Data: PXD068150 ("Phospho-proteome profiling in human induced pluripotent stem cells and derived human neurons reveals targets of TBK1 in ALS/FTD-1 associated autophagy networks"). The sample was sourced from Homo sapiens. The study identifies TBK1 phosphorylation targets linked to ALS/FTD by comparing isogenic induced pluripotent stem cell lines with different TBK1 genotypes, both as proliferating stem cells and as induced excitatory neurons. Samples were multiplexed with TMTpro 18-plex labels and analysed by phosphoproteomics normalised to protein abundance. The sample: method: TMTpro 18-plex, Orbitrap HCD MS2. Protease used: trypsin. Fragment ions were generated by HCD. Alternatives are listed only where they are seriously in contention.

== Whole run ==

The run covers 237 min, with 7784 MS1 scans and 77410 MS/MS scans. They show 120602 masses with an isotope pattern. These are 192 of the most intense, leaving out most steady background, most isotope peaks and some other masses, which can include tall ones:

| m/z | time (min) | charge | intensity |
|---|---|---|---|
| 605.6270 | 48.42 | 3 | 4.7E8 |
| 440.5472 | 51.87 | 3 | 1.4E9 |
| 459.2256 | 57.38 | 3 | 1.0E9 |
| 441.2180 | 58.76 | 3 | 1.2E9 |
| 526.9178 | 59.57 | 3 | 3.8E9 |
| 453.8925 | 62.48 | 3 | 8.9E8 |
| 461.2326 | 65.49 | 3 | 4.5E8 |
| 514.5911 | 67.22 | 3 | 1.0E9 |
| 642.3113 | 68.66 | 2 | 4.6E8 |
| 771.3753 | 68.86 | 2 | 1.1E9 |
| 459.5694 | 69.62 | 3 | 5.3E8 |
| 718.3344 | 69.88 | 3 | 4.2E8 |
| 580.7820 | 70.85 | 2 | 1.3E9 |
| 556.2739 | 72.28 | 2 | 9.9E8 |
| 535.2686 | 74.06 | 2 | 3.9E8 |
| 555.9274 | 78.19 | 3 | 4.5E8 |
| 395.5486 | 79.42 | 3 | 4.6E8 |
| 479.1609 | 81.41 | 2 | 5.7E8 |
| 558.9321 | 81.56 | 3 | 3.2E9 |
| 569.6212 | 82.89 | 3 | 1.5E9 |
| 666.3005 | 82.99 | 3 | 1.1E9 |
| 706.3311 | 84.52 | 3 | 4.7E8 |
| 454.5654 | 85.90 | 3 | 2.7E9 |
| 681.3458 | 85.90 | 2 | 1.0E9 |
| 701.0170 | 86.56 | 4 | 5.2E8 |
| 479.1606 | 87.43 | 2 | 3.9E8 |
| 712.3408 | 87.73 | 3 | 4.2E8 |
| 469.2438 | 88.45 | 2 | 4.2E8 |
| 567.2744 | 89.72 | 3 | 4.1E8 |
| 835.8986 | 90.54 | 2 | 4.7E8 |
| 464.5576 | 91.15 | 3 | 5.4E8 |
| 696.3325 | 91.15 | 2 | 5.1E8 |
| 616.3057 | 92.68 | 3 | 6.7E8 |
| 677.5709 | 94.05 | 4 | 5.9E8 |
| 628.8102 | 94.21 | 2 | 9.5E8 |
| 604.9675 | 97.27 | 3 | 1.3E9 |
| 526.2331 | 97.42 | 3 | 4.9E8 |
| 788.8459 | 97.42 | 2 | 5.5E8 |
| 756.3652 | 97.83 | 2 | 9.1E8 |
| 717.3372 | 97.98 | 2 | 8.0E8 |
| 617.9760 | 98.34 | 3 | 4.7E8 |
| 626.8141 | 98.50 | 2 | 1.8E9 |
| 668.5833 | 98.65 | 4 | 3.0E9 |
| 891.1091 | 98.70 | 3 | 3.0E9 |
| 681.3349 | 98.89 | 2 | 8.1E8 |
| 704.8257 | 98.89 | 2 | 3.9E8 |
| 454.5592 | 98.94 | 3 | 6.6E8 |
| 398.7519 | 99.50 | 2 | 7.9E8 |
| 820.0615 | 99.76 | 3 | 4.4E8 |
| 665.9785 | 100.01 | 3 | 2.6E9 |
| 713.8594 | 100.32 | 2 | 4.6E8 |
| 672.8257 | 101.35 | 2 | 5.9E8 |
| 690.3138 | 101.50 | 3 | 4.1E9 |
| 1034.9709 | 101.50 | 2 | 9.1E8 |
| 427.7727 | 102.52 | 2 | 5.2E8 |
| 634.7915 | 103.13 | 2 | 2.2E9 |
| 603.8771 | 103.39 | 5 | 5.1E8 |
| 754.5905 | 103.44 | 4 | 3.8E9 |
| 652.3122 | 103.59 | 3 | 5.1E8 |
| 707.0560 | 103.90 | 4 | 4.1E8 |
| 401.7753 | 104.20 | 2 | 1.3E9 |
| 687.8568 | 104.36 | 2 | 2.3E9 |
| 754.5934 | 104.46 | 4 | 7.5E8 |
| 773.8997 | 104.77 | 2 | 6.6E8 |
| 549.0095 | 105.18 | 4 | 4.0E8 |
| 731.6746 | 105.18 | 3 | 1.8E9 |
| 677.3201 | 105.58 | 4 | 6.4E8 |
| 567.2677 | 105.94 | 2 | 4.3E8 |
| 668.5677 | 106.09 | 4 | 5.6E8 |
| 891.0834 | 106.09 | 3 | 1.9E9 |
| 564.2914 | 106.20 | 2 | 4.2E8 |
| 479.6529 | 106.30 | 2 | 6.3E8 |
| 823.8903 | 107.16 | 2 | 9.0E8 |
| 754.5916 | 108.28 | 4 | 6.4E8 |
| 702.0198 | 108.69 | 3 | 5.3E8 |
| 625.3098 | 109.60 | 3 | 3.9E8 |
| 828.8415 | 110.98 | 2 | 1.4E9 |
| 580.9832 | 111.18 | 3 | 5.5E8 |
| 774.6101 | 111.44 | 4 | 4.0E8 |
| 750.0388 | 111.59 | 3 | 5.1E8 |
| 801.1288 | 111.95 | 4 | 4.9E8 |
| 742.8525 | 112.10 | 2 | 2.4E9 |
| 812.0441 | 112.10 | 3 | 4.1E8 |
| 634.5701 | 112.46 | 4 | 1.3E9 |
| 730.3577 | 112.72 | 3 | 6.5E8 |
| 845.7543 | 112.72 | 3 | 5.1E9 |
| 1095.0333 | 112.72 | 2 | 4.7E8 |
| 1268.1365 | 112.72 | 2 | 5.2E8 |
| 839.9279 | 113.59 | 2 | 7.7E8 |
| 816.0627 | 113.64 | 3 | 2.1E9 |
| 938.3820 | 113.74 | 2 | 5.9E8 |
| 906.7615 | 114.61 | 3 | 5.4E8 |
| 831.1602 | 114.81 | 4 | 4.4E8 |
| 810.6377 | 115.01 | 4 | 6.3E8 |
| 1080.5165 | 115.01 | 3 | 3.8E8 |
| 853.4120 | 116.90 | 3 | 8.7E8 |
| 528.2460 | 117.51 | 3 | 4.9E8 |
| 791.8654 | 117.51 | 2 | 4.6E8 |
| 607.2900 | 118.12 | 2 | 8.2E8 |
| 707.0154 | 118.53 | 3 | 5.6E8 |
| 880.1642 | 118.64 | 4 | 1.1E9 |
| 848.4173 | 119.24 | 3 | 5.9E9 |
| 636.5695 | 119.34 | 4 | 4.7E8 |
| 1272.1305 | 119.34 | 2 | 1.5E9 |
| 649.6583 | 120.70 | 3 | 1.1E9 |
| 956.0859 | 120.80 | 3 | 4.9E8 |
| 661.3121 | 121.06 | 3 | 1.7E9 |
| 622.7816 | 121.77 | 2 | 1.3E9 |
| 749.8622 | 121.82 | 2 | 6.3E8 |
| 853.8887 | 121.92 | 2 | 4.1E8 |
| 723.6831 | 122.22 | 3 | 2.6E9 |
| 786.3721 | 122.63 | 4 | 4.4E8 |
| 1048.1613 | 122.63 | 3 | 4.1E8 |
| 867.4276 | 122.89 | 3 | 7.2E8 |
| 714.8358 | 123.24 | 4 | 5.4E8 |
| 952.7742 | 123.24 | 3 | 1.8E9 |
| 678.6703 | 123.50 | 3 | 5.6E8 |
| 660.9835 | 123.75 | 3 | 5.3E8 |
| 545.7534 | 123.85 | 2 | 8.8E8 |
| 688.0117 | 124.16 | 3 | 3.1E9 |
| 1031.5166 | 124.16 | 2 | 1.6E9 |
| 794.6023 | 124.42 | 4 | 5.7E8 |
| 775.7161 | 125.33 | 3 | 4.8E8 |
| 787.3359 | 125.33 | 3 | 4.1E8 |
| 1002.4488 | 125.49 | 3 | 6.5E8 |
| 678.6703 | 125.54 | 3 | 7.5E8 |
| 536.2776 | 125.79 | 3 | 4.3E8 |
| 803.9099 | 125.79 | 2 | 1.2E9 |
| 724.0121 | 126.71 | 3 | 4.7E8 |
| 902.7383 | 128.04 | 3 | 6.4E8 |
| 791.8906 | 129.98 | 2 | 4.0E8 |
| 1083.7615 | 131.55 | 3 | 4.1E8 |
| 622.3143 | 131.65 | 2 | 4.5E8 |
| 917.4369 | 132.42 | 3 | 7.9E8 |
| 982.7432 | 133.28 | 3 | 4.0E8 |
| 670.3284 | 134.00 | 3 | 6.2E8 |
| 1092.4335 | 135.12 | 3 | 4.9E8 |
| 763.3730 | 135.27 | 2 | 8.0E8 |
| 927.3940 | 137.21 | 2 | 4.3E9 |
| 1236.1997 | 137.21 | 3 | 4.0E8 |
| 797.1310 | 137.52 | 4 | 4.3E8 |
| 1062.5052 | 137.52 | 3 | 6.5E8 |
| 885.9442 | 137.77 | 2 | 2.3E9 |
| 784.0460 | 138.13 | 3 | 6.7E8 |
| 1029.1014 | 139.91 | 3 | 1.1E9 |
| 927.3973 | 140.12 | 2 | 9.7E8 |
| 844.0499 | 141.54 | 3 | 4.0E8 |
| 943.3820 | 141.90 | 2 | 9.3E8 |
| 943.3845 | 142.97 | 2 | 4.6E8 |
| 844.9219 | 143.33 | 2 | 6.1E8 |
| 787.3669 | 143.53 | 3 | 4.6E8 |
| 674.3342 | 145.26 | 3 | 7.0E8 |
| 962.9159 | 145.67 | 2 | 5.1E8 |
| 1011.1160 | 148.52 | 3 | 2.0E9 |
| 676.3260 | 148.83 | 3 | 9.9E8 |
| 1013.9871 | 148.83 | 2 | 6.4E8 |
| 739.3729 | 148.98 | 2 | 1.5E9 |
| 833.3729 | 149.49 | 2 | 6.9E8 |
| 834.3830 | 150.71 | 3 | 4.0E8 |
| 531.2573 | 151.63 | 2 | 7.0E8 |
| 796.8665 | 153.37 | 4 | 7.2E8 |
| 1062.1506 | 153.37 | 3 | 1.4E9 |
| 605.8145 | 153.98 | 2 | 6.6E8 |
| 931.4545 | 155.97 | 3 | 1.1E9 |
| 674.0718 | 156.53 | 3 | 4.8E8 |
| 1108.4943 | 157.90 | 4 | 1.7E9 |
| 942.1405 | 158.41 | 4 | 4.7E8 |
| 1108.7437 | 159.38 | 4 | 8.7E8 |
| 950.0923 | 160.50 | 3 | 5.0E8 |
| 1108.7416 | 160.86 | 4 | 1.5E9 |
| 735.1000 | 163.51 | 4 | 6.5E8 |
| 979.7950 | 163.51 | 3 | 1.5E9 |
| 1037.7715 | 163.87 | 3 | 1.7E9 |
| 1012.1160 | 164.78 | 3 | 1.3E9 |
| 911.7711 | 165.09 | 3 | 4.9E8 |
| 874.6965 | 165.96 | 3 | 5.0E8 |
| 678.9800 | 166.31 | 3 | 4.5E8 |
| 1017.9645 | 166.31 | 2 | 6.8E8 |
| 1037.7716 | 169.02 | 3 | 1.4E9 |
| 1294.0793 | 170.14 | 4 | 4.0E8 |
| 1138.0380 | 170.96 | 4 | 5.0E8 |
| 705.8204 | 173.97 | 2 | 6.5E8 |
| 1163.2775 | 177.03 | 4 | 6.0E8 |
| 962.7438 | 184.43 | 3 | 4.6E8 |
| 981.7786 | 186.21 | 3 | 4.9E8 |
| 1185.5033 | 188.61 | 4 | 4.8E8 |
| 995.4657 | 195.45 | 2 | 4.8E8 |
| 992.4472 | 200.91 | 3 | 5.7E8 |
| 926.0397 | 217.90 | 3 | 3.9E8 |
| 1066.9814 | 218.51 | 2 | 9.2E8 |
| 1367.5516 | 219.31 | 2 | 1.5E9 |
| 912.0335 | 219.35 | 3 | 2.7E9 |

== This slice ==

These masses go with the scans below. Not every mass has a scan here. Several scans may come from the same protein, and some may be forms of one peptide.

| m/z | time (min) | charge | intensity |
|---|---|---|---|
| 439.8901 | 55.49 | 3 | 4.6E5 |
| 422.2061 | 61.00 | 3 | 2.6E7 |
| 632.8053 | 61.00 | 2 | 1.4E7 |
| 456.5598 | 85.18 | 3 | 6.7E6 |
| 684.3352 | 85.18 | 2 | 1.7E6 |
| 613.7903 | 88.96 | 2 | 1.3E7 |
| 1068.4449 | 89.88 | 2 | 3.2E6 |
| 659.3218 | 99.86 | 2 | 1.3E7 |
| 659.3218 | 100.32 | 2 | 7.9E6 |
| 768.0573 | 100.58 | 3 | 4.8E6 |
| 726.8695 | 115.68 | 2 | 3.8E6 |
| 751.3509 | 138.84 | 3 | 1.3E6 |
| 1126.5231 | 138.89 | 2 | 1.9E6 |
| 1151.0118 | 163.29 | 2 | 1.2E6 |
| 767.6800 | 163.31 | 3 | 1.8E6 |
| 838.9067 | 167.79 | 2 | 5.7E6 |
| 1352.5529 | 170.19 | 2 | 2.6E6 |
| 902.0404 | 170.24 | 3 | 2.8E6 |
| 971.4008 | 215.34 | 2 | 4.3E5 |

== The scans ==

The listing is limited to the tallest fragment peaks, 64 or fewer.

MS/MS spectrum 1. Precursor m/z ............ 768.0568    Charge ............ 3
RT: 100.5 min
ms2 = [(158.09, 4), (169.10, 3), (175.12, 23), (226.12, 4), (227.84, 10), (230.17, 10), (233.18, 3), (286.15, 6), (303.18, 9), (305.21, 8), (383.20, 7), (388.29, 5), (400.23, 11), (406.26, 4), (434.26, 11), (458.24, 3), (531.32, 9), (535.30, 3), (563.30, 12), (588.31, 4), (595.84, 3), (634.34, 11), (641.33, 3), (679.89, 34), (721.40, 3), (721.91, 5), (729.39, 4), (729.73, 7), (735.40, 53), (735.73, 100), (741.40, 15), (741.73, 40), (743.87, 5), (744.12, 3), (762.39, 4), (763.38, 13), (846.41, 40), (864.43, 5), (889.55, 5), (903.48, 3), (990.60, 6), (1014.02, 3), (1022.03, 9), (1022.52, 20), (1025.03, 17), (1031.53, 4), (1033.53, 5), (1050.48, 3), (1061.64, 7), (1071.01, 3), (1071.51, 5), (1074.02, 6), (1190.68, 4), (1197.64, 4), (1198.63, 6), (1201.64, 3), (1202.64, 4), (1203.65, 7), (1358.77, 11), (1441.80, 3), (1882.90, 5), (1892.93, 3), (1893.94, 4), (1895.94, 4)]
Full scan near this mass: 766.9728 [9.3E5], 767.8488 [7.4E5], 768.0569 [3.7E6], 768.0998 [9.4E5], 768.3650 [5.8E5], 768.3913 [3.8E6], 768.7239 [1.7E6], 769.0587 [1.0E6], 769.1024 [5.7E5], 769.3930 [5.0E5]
Assigned peaks: 175.12 [y1 +R], 303.18 [y2 +Q], 400.23 [y3 +P], 889.55 [y5 +GK(tmtpro)], 990.60 [y6 +T], 1061.64 [y7 +A], 531.32 [y7^2+], 1190.68 [y8 +E], 595.84 [y8^2+], 1358.77 [y10 +PA], 679.89 [y10^2+], 434.26 [b1 +(tmtpro)-E], 563.30 [b2 +E], 634.34 [b3 +A], 763.38 [b4 +E], 158.09 [y1-NH3], 286.15 [y2-NH3], 383.20 [y3-NH3], 1441.80 [y11-H3PO4], 721.40 [y11-H3PO4^2+], 846.41 [b5-H3PO4], 406.26 [a1], 535.30 [a2], 735.40 [prec-H3PO4^3+], 762.39 [prec-NH3^3+], 169.10 [int(PA)], 226.12 [int(PQ)], 305.21 [intact tag], 721.91 [y11-H3PO4^2+ isotope], 735.73 [prec-H3PO4^3+ isotope]
First choice: (tmtpro)-EEAET(ph)PAEATGK(tmtpro)PQR
Probability correct: 99%
Source protein: Protein KRI1 homolog (KRI1, Q8N9T8)

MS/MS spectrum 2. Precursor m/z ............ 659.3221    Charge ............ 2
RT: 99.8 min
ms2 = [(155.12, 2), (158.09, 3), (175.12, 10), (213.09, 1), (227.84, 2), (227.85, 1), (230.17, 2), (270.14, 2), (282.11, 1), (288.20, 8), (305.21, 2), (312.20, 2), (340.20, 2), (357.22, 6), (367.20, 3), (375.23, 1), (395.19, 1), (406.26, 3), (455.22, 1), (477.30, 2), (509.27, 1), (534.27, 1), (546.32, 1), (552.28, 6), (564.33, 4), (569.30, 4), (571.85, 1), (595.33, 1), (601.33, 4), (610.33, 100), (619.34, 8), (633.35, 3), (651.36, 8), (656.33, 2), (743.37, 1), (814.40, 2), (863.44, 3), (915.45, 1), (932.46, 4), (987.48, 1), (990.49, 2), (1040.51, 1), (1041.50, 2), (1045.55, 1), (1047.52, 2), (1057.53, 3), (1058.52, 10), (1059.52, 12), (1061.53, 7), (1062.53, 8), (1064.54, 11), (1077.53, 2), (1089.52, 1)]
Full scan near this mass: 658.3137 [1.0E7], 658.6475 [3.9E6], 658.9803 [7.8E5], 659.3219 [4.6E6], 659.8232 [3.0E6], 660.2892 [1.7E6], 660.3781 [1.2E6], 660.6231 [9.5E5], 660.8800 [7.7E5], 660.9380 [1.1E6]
Assigned peaks: 175.12 [y1 +R], 288.20 [y2 +L], 406.26 [b1 +(tmtpro)-T], 477.30 [b2 +A], 564.33 [b3 +S], 651.36 [b4 +S], 863.44 [b6 +PD], 158.09 [y1-NH3], 357.22 [y3-H3PO4], 569.30 [y5-H3PO4], 656.33 [y6-H3PO4], 743.37 [y7-H3PO4], 814.40 [y8-H3PO4], 546.32 [b3-H2O], 633.35 [b4-H2O], 932.46 [b7-H3PO4], 1045.55 [b8-H3PO4], 610.33 [prec-H3PO4^2+], 213.09 [int(PD)], 305.21 [intact tag]
First choice: (tmtpro)-TASSPDS(ph)LR
Probability correct: 99%
Source protein: Plexin-A1 (PLXNA1, Q9UIW2) (or a close relative)

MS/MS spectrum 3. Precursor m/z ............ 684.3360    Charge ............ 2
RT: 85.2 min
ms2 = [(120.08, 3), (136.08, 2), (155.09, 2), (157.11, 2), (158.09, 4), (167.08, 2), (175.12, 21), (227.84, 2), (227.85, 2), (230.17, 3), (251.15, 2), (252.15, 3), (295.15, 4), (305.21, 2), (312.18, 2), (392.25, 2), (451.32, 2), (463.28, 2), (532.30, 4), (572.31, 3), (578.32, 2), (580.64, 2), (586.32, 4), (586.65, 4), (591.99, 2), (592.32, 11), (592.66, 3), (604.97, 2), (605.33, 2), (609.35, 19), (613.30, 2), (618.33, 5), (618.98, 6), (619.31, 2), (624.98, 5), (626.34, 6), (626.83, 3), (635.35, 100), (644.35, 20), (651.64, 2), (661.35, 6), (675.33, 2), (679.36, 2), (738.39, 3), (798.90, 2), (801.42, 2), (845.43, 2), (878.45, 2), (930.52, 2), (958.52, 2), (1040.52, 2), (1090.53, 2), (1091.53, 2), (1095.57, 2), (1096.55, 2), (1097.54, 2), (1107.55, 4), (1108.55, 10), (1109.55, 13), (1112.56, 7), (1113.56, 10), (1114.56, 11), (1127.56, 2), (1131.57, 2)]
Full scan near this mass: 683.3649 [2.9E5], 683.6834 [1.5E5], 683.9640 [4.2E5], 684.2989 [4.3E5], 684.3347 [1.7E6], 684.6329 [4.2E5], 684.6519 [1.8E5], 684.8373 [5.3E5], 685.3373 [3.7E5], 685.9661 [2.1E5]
Assigned peaks: 175.12 [y1 +R], 312.18 [y2 +H], 609.35 [y5 +PSL], 738.39 [y6 +E], 392.25 [b1 +(tmtpro)-S], 463.28 [b2 +A], 157.11 [y1-H2O], 158.09 [y1-NH3], 295.15 [y2-NH3], 592.32 [y5-NH3], 878.45 [y8-H3PO4], 532.30 [b3-H3PO4], 661.35 [b4-H3PO4], 845.43 [b6-H3PO4], 958.52 [b7-H3PO4], 1095.57 [b8-H3PO4], 635.35 [prec-H3PO4^2+], 675.33 [prec-H2O^2+], 251.15 [int(LH)], 305.21 [intact tag]
First choice: (tmtpro)-SAS(ph)EPSLHR
Probability correct: 99%
Source protein: RAF proto-oncogene serine/threonine-protein kinase (RAF1, P04049) (or a close relative)

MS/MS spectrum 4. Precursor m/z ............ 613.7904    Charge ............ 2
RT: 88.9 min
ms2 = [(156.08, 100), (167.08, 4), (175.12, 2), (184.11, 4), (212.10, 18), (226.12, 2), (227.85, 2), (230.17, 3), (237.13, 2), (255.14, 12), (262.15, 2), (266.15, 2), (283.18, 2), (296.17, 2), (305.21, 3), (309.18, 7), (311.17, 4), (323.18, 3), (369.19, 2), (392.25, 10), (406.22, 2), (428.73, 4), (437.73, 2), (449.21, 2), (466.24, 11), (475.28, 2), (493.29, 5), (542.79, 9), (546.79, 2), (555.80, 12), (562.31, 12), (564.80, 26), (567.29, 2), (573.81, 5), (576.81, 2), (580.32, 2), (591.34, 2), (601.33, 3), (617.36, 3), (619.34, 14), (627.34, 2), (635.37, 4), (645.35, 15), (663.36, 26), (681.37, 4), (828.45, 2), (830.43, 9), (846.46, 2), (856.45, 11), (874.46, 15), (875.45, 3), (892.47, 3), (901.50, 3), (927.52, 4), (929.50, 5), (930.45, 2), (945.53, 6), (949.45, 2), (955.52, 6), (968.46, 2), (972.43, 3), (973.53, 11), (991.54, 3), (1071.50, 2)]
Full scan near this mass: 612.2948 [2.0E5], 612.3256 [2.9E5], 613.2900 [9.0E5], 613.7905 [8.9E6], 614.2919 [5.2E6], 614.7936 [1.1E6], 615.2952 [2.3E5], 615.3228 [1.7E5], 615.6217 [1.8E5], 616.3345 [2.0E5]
Assigned peaks: 156.08 [y1 +H], 255.14 [y2 +V], 369.19 [y3 +N], 466.24 [y4 +P], 392.25 [b1 +(tmtpro)-S], 493.29 [b2 +T], 580.32 [b3 +S], 972.43 [b6 +T(ph)PN], 1071.50 [b7 +V], 237.13 [y2-H2O], 449.21 [y4-NH3], 475.28 [b2-H2O], 562.31 [b3-H2O], 663.36 [b4-H3PO4], 874.46 [b6-H3PO4], 973.53 [b7-H3PO4], 564.80 [prec-H3PO4^2+], 184.11 [int(PN-CO)], 212.10 [int(PN)], 311.17 [int(PNV)], 305.21 [intact tag]
First choice: (tmtpro)-STST(ph)PNVH
Probability correct: 55%
Not ruled out: (tmtpro)-STS(ph)TPNVH - 45%
The peaks do not settle the modification site.
Source protein: RAF proto-oncogene serine/threonine-protein kinase (RAF1, P04049) (or a close relative)

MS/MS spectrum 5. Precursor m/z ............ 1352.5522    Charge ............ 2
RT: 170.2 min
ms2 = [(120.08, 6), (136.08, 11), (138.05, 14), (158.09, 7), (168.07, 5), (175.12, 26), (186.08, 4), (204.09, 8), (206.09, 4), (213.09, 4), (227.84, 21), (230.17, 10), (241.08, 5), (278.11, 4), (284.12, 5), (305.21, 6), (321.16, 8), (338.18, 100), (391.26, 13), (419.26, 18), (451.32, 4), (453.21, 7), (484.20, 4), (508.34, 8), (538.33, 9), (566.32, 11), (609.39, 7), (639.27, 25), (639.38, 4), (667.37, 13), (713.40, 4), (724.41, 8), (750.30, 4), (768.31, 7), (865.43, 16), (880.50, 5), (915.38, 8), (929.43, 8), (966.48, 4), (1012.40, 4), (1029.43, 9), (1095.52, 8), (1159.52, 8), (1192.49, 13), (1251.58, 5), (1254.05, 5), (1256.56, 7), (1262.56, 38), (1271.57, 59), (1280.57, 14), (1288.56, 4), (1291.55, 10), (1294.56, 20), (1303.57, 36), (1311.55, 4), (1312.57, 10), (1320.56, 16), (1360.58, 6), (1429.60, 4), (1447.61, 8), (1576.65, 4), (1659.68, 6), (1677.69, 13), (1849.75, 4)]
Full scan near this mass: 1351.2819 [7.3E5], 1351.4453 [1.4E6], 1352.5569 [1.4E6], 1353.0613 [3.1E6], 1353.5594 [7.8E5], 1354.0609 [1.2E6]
Assigned peaks: 175.12 [y1 +R], 338.18 [y2 +Y], 453.21 [y3 +D], 639.27 [y5 +GE], 768.31 [y6 +E], 915.38 [y7 +F], 1029.43 [y8 +N], 1192.49 [y9 +Y], 1291.55 [y10 +V], 419.26 [b1 +(tmtpro)-N], 566.32 [b2 +F], 667.37 [b3 +T], 929.43 [b5 +M(ox)D], 1159.52 [b7 +TE], 158.09 [y1-NH3], 321.16 [y2-NH3], 750.30 [y6-H2O], 1012.40 [y8-NH3], 1360.58 [y11-H3PO4], 1447.61 [y12-H3PO4], 1576.65 [y13-H3PO4], 1677.69 [y14-H3PO4], 865.43 [b5-CH4SO], 966.48 [b6-CH4SO], 1095.52 [b7-CH4SO], 391.26 [a1], 538.33 [a2], 639.38 [a3], 1303.57 [prec-H3PO4^2+], 1320.56 [prec-CH4SO^2+], 278.11 [int(YN)], 120.08 [imm F], 136.08 [imm Y], 305.21 [intact tag]
First choice: (tmtpro)-NFTM(ox)DTESS(ph)VYNFEGEDYR
Probability correct: 90%
Not ruled out: (tmtpro)-NFTM(ox)DTES(ph)SVYNFEGEDYR - 10%
The peaks do not settle the modification site.
Source protein: SWI/SNF-related matrix-associated actin-dependent regulator of chromatin subfamily A member 5 (SMARCA5, O60264)

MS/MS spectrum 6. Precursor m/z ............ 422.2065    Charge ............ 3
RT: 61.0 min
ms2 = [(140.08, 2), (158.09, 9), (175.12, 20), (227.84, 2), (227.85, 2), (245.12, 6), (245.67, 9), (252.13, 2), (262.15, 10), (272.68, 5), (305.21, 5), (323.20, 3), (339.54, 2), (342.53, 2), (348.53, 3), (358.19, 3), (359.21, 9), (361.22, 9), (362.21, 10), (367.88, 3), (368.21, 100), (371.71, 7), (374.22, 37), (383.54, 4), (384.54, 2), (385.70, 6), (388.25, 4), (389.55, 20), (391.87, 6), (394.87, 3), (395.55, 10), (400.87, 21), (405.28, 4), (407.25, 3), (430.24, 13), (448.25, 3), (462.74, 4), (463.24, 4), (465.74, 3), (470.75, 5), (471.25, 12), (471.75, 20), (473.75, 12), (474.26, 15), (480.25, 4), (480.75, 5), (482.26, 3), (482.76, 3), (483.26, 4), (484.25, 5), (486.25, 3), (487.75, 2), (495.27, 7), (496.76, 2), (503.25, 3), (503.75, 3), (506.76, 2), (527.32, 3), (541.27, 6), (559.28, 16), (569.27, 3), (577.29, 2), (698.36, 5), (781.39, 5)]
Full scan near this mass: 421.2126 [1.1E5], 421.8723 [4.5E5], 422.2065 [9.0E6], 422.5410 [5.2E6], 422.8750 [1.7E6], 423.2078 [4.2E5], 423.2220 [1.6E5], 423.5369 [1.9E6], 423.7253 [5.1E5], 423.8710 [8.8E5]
Assigned peaks: 175.12 [y1 +R], 262.15 [y2 +S], 361.22 [y3 +V], 158.09 [y1-NH3], 245.12 [y2-NH3], 430.24 [y4-H3PO4], 559.28 [y5-H3PO4], 358.19 [y6-H3PO4^2+], 496.76 [b6-H3PO4^2+], 389.55 [prec-H3PO4^3+], 400.87 [prec-CH4SO^3+], 305.21 [intact tag]
First choice: (tmtpro)-M(ox)RES(ph)VSR
Probability correct: 99%
Source protein: RAF proto-oncogene serine/threonine-protein kinase (RAF1, P04049)

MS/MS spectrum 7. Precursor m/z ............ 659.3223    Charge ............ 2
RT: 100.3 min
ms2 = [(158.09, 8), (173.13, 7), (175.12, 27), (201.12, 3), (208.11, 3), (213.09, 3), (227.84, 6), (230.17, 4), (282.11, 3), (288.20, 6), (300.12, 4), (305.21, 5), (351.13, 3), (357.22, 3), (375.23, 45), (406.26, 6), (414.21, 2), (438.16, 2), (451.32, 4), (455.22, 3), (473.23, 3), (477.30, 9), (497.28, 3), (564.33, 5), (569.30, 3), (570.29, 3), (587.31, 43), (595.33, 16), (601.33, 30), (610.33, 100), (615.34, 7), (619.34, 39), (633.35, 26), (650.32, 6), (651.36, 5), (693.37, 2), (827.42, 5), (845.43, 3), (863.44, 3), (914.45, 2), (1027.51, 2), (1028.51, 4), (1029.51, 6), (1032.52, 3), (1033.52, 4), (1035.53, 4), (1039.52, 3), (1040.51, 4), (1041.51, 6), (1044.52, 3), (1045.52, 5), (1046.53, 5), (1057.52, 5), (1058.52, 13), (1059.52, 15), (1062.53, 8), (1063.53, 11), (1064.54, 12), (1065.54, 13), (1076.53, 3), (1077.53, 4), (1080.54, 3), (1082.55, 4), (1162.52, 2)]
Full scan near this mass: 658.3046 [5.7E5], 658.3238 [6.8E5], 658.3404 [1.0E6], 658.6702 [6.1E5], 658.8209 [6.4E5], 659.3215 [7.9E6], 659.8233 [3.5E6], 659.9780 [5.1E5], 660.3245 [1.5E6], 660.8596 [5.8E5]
Same precursor as scan 2. A modification may sit on another residue here, which would move the fragments between the two sites. Recurring here: scan 2's b1, b2, b3, y1 and y2.
Assigned peaks: 175.12 [y1 +R], 288.20 [y2 +L], 375.23 [y3 +S], 587.31 [y5 +PD], 406.26 [b1 +(tmtpro)-T], 477.30 [b2 +A], 564.33 [b3 +S], 158.09 [y1-NH3], 357.22 [y3-H2O], 473.23 [y4-NH3], 569.30 [y5-H2O], 570.29 [y5-NH3], 633.35 [b4-H3PO4], 845.43 [b6-H3PO4], 610.33 [prec-H3PO4^2+], 650.32 [prec-H2O^2+], 173.13 [int(SL-CO)], 201.12 [int(SL)], 213.09 [int(PD)], 282.11 [int(PDS-H2O)], 300.12 [int(PDS)], 305.21 [intact tag]
First choice: (tmtpro)-TASS(ph)PDSLR
Probability correct: 99%
Source protein: Plexin-A1 (PLXNA1, Q9UIW2) (or a close relative)

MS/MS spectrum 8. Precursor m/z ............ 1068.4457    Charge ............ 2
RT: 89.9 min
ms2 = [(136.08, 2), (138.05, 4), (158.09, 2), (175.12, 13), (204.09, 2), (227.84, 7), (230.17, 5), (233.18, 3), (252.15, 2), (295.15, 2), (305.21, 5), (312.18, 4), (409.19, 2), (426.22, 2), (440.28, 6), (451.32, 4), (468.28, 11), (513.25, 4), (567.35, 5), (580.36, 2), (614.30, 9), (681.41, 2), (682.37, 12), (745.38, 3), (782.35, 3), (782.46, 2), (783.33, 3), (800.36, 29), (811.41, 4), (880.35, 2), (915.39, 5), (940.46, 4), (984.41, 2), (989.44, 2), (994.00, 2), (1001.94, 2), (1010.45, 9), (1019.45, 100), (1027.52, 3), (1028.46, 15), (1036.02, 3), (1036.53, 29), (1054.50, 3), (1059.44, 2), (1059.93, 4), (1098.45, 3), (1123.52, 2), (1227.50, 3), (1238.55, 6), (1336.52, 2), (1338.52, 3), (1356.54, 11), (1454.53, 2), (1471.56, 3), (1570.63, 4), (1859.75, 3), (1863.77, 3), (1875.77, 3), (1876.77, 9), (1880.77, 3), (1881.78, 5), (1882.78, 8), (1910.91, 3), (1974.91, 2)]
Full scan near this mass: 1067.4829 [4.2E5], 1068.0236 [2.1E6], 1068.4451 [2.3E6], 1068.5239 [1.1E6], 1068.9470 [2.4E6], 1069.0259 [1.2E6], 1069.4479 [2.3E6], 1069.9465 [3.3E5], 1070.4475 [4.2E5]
Assigned peaks: 175.12 [y1 +R], 312.18 [y2 +H], 426.22 [y3 +N], 513.25 [y4 +S], 614.30 [y5 +T], 800.36 [y7 +GE], 915.39 [y8 +D], 1454.53 [y12], 468.28 [b1 +(tmtpro)-Y], 567.35 [b2 +V], 682.37 [b3 +D], 811.41 [b4 +E], 940.46 [b5 +E], 1054.50 [b6 +N], 1336.52 [b8 +S(ph)D], 158.09 [y1-NH3], 295.15 [y2-NH3], 409.19 [y3-NH3], 782.35 [y7-H2O], 783.33 [y7-NH3], 984.41 [y9-H3PO4], 1098.45 [y10-H3PO4], 1227.50 [y11-H3PO4], 1356.54 [y12-H3PO4], 1471.56 [y13-H3PO4], 1570.63 [y14-H3PO4], 1123.52 [b7-H3PO4], 1238.55 [b8-H3PO4], 440.28 [a1], 1019.45 [prec-H3PO4^2+], 1059.44 [prec-H2O^2+], 1059.93 [prec-NH3^2+], 136.08 [imm Y], 305.21 [intact tag]
First choice: (tmtpro)-YVDEENS(ph)DGETSNHR
Probability correct: 99%
Source protein: Protein KRI1 homolog (KRI1, Q8N9T8)

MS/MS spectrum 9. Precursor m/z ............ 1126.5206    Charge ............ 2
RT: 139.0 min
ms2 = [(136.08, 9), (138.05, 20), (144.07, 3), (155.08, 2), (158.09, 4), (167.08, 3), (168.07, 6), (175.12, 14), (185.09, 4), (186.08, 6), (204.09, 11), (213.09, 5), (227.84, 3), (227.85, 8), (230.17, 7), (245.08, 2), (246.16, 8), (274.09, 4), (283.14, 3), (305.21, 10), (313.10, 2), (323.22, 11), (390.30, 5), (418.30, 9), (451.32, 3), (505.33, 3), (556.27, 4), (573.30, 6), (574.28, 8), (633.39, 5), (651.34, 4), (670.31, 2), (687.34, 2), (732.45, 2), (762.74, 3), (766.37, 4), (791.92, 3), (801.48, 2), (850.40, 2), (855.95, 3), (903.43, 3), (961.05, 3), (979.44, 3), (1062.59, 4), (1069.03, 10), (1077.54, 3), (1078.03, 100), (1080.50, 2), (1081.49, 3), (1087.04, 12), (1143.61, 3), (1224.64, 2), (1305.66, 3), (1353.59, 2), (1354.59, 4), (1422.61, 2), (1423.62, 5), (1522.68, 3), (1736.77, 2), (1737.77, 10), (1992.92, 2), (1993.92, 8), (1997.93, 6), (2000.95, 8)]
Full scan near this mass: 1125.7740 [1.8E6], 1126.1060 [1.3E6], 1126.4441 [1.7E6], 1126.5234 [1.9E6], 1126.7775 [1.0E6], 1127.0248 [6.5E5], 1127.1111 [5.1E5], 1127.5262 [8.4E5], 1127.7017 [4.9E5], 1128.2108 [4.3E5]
Assigned peaks: 175.12 [y1 +R], 246.16 [y2 +A], 573.30 [y5 +PTE], 687.34 [y6 +N], 850.40 [y7 +Y], 979.44 [y8 +E], 1080.50 [y9 +T], 1353.59 [y12 +SGE], 418.30 [b1 +(tmtpro)-I], 505.33 [b2 +S], 633.39 [b3 +Q], 732.45 [b4 +V], 158.09 [y1-NH3], 556.27 [y5-NH3], 670.31 [y6-NH3], 1422.61 [y13-H3PO4], 1736.77 [y16-H3PO4], 801.48 [b5-H3PO4], 390.30 [a1], 1077.54 [prec-H3PO4^2+], 136.08 [imm Y], 305.21 [intact tag], 1354.59 [y12 isotope]
First choice: (tmtpro)-ISQVS(ph)SGETEYNPTEAR
Probability correct: 95%
Source protein: Neurobeachin-like protein 2 (NBEAL2, Q6ZNJ1)

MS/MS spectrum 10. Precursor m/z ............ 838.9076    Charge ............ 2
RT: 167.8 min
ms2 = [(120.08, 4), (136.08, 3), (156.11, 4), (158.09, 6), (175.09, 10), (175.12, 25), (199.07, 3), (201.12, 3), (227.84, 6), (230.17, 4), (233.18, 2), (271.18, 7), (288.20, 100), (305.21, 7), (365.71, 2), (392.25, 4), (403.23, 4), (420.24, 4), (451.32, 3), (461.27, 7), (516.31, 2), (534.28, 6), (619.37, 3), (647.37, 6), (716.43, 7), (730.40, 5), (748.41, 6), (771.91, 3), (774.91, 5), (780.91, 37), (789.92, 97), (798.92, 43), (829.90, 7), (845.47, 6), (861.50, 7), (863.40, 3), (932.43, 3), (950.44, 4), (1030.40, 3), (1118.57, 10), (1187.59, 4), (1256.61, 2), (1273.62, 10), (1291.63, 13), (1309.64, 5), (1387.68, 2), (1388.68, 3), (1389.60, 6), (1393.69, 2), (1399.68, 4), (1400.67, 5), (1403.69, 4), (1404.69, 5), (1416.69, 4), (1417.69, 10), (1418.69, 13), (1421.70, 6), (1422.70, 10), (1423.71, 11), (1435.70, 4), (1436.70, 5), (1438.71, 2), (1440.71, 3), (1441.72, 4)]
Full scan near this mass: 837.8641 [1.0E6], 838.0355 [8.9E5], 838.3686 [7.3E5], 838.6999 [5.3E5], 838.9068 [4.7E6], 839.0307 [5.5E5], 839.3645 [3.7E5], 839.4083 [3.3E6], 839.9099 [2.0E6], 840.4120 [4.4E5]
Assigned peaks: 175.12 [y1 +R], 288.20 [y2 +L], 403.23 [y3 +D], 516.31 [y4 +L], 716.43 [y6 +SI], 845.47 [y7 +E], 1118.57 [y10 +GSE], 392.25 [b1 +(tmtpro)-S], 1389.60 [b10], 158.09 [y1-NH3], 271.18 [y2-NH3], 1187.59 [y11-H3PO4], 461.27 [b2-H3PO4], 863.40 [b6-H3PO4], 950.44 [b7-H3PO4], 1030.40 [b7-H2O], 1291.63 [b10-H3PO4], 789.92 [prec-H3PO4^2+], 829.90 [prec-H2O^2+], 201.12 [int(SI)], 305.21 [intact tag]
First choice: (tmtpro)-SS(ph)GSEESILDLR
Probability correct: 95%
Source protein: Protein phosphatase 1 regulatory subunit 26 (PPP1R26, Q5T8A7)

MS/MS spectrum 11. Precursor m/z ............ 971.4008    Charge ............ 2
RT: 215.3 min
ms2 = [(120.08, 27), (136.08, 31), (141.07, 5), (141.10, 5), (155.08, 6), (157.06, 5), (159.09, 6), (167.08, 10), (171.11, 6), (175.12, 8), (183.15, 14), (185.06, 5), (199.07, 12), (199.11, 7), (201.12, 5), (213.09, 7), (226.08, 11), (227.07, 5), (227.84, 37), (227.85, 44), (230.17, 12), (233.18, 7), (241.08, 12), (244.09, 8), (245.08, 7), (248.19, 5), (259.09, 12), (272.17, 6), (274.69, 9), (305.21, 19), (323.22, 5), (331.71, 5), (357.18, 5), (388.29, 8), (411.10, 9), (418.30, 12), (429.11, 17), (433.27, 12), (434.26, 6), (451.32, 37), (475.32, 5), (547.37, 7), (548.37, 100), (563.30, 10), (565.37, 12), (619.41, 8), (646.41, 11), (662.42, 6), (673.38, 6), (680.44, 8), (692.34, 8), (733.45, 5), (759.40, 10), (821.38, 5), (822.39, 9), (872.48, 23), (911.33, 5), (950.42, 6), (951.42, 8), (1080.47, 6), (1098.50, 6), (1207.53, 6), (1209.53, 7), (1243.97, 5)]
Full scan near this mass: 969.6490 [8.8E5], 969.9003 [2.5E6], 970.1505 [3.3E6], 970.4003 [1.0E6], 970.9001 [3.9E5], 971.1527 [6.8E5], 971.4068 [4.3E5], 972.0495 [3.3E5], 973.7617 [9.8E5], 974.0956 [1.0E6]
Assigned peaks: 175.12 [y1 +R], 434.26 [b1 +(tmtpro)-E], 563.30 [b2 +E], 692.34 [b3 +E], 821.38 [b4 +E], 950.42 [b5 +E], 305.21 [intact tag]
First choice: (tmtpro)-EEEEEEGEEDEER
Probability correct: 55%
Source protein: RILP-like protein 2 (RILPL2, Q969X0), if the peptide is right

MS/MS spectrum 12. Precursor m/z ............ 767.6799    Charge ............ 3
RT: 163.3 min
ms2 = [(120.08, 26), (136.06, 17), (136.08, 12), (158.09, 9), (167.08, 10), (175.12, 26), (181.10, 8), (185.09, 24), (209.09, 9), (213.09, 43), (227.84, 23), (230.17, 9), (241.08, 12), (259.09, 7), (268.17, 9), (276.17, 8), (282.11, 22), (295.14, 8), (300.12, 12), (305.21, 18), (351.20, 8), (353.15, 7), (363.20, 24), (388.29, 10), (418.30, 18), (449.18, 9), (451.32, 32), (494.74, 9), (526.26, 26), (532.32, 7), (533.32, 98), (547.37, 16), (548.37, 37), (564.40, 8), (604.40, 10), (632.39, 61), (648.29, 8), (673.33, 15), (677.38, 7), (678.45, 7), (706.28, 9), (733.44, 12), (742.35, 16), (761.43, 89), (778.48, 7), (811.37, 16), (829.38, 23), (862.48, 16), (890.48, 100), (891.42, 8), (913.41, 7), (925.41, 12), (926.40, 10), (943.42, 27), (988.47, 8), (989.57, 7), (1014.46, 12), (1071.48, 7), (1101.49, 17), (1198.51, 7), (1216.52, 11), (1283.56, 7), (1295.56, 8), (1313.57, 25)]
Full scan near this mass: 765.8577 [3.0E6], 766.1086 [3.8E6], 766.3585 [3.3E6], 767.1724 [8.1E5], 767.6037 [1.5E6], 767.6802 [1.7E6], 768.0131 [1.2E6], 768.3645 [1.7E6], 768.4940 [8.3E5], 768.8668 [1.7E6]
Assigned peaks: 175.12 [y1 +R], 276.17 [y2 +T], 363.20 [y3 +S], 526.26 [y4 +Y], 673.33 [y5 +F], 706.28 [y12^2+], 418.30 [b1 +(tmtpro)-L], 533.32 [b2 +D], 632.39 [b3 +V], 761.43 [b4 +E], 890.48 [b5 +E], 158.09 [y1-NH3], 742.35 [y6-H3PO4], 829.38 [y7-H3PO4], 943.42 [y8-H3PO4], 1014.46 [y9-H3PO4], 1101.49 [y10-H3PO4], 1216.52 [y11-H3PO4], 1313.57 [y12-H3PO4], 604.40 [a3], 733.44 [a4], 862.48 [a5], 185.09 [int(PD-CO)], 213.09 [int(PD)], 241.08 [int(EE-H2O)], 259.09 [int(EE)], 282.11 [int(PDS-H2O)], 300.12 [int(PDS)], 120.08 [imm F], 136.08 [imm Y], 305.21 [intact tag]
First choice: (tmtpro)-LDVEEPDSANSS(ph)FYSTR
Probability correct: 95%
Not ruled out: (tmtpro)-LDVEEPDSANS(ph)SFYSTR - 5%
The peaks do not settle the modification site.
Source protein: Nuclear mitotic apparatus protein 1 (NUMA1, Q14980)

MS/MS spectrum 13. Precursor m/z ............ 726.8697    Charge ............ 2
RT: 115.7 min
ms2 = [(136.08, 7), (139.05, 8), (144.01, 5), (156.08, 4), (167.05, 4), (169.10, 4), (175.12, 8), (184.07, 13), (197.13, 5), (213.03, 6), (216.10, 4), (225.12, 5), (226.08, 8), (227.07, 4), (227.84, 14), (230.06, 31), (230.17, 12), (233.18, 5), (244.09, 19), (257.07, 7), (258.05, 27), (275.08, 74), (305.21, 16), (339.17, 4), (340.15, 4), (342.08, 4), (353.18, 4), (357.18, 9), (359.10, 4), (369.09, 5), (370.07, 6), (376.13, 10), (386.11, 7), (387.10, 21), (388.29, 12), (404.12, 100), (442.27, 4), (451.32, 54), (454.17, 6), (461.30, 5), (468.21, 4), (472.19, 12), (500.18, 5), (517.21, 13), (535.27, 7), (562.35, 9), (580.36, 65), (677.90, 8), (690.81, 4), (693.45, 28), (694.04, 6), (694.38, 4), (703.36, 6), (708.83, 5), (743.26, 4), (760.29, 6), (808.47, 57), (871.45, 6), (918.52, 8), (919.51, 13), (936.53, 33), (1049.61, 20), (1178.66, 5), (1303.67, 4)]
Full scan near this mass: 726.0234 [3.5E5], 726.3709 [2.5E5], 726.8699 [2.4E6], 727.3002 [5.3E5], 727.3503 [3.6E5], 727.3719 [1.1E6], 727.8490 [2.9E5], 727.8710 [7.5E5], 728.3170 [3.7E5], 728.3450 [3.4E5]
Assigned peaks: 451.32 [y1 +K(tmtpro)], 580.36 [y2 +E], 693.45 [y3 +I], 808.47 [y4 +D], 936.53 [y5 +Q], 1049.61 [y6 +L], 1178.66 [y7 +E], 275.08 [b2 +C(cam)N], 404.12 [b3 +E], 517.21 [b4 +L], 760.29 [b6 +QD], 562.35 [y2-H2O], 918.52 [y5-H2O], 919.51 [y5-NH3], 257.07 [b2-H2O], 258.05 [b2-NH3], 386.11 [b3-H2O], 387.10 [b3-NH3], 500.18 [b4-NH3], 743.26 [b6-NH3], 376.13 [a3], 216.10 [int(NE-CO)], 226.08 [int(NE-H2O)], 244.09 [int(NE)], 339.17 [int(NEL-H2O)], 357.18 [int(NEL)], 305.21 [intact tag]
First choice: C(cam)NELQDIEK(tmtpro)
Probability correct: 99%
Source protein: SWI/SNF-related matrix-associated actin-dependent regulator of chromatin subfamily A member 5 (SMARCA5, O60264) (or a close relative)

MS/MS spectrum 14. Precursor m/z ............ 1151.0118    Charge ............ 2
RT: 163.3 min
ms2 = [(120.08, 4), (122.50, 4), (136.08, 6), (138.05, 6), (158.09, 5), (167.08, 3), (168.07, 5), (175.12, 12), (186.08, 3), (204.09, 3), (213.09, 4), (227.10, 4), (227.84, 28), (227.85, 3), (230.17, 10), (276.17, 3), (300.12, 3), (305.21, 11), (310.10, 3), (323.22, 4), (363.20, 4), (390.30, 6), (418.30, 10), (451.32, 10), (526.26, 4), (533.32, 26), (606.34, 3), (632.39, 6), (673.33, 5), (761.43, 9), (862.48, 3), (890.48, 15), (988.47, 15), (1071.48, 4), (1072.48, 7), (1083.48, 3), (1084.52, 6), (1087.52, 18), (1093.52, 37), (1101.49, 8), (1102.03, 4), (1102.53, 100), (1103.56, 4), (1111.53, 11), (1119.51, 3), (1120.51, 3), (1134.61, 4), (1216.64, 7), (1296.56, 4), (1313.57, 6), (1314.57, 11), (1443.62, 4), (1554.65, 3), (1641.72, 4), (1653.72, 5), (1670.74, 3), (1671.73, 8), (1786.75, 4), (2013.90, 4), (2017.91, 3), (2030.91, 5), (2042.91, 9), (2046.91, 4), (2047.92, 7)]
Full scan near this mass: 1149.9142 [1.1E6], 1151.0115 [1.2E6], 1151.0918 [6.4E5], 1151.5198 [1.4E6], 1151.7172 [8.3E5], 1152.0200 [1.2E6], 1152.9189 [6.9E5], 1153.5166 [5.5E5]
Same neutral mass as scan 12, in a different charge state and at about the same time. A modification may sit on another residue here, which would move the fragments between the two sites. Recurring here: scan 12's b3, b4, b5, y1, y2, y3, y4 and y5.
Assigned peaks: 175.12 [y1 +R], 276.17 [y2 +T], 363.20 [y3 +S], 526.26 [y4 +Y], 673.33 [y5 +F], 418.30 [b1 +(tmtpro)-L], 533.32 [b2 +D], 632.39 [b3 +V], 761.43 [b4 +E], 890.48 [b5 +E], 158.09 [y1-NH3], 1101.49 [y10-H3PO4], 1313.57 [y12-H3PO4], 1670.74 [y15-H3PO4], 390.30 [a1], 862.48 [a5], 1102.03 [prec-H3PO4^2+], 120.08 [imm F], 136.08 [imm Y], 305.21 [intact tag]
First choice: (tmtpro)-LDVEEPDS(ph)ANSSFYSTR
Probability correct: 50%
Not ruled out: (tmtpro)-LDVEEPDSANSS(ph)FYSTR - 25%; (tmtpro)-LDVEEPDSANS(ph)SFYSTR - 20%
The peaks do not settle the modification site.
Source protein: Nuclear mitotic apparatus protein 1 (NUMA1, Q14980)

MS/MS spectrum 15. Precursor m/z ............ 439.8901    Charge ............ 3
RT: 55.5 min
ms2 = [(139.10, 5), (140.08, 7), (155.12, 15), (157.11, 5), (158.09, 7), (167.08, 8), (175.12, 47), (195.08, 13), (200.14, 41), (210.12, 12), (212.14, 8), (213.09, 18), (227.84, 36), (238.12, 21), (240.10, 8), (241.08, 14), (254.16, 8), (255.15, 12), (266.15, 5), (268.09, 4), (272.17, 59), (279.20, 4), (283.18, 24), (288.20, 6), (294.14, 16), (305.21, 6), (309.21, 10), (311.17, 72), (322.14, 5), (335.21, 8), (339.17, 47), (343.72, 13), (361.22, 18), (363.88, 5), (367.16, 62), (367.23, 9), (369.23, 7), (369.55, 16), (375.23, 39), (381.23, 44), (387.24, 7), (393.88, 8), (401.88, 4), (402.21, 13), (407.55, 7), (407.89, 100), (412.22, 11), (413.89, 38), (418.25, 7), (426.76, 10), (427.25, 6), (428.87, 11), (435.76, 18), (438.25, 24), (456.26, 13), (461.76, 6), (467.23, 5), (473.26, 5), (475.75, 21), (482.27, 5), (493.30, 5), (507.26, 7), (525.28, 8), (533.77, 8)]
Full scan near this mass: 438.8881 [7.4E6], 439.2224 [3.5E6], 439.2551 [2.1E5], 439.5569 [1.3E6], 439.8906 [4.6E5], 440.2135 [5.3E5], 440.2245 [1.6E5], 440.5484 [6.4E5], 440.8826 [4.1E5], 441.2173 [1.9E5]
Assigned peaks: nothing assigned
First choice: unidentified

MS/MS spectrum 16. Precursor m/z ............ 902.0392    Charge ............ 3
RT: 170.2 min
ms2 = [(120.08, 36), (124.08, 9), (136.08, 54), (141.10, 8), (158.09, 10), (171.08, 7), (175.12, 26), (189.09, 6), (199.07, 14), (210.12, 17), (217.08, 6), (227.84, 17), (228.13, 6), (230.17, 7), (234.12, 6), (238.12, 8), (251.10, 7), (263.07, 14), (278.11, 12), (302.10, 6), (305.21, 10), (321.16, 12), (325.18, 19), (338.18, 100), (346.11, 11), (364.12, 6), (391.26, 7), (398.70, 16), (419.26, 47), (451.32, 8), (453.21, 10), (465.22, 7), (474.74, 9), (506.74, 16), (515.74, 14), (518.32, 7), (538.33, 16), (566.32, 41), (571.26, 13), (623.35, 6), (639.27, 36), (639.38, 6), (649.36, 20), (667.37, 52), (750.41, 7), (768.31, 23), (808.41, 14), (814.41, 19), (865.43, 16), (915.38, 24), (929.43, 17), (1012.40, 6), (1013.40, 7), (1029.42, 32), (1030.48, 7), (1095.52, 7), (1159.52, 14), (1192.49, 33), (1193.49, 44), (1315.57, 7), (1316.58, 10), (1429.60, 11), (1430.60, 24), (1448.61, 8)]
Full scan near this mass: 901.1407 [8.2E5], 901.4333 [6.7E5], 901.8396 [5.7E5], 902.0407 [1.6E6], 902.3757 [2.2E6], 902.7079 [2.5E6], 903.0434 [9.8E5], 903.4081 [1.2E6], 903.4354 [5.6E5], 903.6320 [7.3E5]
Same neutral mass as scan 5, in a different charge state and at about the same time. A modification may sit on another residue here, which would move the fragments between the two sites. The peaks in common include that scan's y1, y2, y3, y5, y6, y7, y8 and y9.
Assigned peaks: 175.12 [y1 +R], 338.18 [y2 +Y], 453.21 [y3 +D], 639.27 [y5 +GE], 768.31 [y6 +E], 915.38 [y7 +F], 1029.42 [y8 +N], 1192.49 [y9 +Y], 419.26 [b1 +(tmtpro)-N], 566.32 [b2 +F], 667.37 [b3 +T], 814.41 [b4 +M(ox)], 929.43 [b5 +D], 1030.48 [b6 +T], 1159.52 [b7 +E], 158.09 [y1-NH3], 321.16 [y2-NH3], 1012.40 [y8-NH3], 649.36 [b3-H2O], 750.41 [b4-CH4SO], 865.43 [b5-CH4SO], 1095.52 [b7-CH4SO], 1315.57 [b9-H3PO4], 1448.61 [b10-CH4SO], 391.26 [a1], 538.33 [a2], 639.38 [a3], 189.09 [int(DT-CO)], 199.07 [int(DT-H2O)], 217.08 [int(DT)], 263.07 [int(M(ox)D)], 278.11 [int(YN)], 302.10 [int(GED)], 346.11 [int(TM(ox)D-H2O)], 364.12 [int(TM(ox)D)], 120.08 [imm F], 136.08 [imm Y], 305.21 [intact tag], 1013.40 [y8-NH3 isotope], 1193.49 [y9 isotope], 1316.58 [b9-H3PO4 isotope]
First choice: (tmtpro)-NFTM(ox)DTES(ph)SVYNFEGEDYR
Probability correct: 50%
Not ruled out: (tmtpro)-NFTM(ox)DTESS(ph)VYNFEGEDYR - 45%
The peaks do not settle the modification site.
Source protein: SWI/SNF-related matrix-associated actin-dependent regulator of chromatin subfamily A member 5 (SMARCA5, O60264)

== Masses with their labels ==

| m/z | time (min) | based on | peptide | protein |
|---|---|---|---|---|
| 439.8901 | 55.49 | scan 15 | not assigned | - |
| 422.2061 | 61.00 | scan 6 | (tmtpro)-M(ox)RES(ph)VSR | RAF1 |
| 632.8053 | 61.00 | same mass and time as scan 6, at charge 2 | (tmtpro)-M(ox)RES(ph)VSR | RAF1 |
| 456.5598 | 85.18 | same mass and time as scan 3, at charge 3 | (tmtpro)-SAS(ph)EPSLHR | RAF1 (or a close relative) |
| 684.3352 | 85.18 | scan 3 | (tmtpro)-SAS(ph)EPSLHR | RAF1 (or a close relative) |
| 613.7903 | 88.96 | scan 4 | (tmtpro)-STST(ph)PNVH (site uncertain) | RAF1 (or a close relative) |
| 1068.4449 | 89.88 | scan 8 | (tmtpro)-YVDEENS(ph)DGETSNHR | KRI1 |
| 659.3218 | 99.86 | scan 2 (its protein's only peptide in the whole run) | (tmtpro)-TASSPDS(ph)LR | PLXNA1 (or a close relative) (rests on one peptide) |
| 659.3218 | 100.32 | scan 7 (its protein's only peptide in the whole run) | (tmtpro)-TASS(ph)PDSLR | PLXNA1 (or a close relative) (rests on one peptide) |
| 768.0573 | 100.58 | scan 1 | (tmtpro)-EEAET(ph)PAEATGK(tmtpro)PQR | KRI1 |
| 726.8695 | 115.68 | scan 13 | C(cam)NELQDIEK(tmtpro) | SMARCA5 (or a close relative) |
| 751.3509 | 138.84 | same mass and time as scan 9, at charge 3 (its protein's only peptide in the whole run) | (tmtpro)-ISQVS(ph)SGETEYNPTEAR | NBEAL2 (rests on one peptide) |
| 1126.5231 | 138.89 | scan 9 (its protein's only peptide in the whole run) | (tmtpro)-ISQVS(ph)SGETEYNPTEAR | NBEAL2 (rests on one peptide) |
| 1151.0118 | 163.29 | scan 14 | (tmtpro)-LDVEEPDS(ph)ANSSFYSTR (site uncertain) | NUMA1 |
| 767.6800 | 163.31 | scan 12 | (tmtpro)-LDVEEPDSANSS(ph)FYSTR (site uncertain) | NUMA1 |
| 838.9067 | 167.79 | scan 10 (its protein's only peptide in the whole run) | (tmtpro)-SS(ph)GSEESILDLR | PPP1R26 (rests on one peptide) |
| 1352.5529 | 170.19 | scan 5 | (tmtpro)-NFTM(ox)DTESS(ph)VYNFEGEDYR (site uncertain) | SMARCA5 |
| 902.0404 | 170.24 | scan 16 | (tmtpro)-NFTM(ox)DTES(ph)SVYNFEGEDYR (site uncertain) | SMARCA5 |
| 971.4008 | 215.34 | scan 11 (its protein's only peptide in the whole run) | (tmtpro)-EEEEEEGEEDEER (uncertain) | RILPL2, if the peptide is right (rests on one peptide) |

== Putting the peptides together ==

- Scans 1 and 8: 2 peptides of Protein KRI1 homolog (KRI1, Q8N9T8). These scans cover residues 130-144 and 593-607 of its 703 residues.
- Scans 3, 4 and 6: 3 peptides of RAF proto-oncogene serine/threonine-protein kinase (RAF1, P04049). These scans cover residues 217-223, 257-264 and 619-627 of its 648 residues. 2 of the peptides could also come from a close relative.
- Scans 5, 13 and 16: 2 peptides of SWI/SNF-related matrix-associated actin-dependent regulator of chromatin subfamily A member 5 (SMARCA5, O60264). These scans cover residues 702-720 and 891-899 of its 1052 residues. 1 of the peptides could also come from a close relative.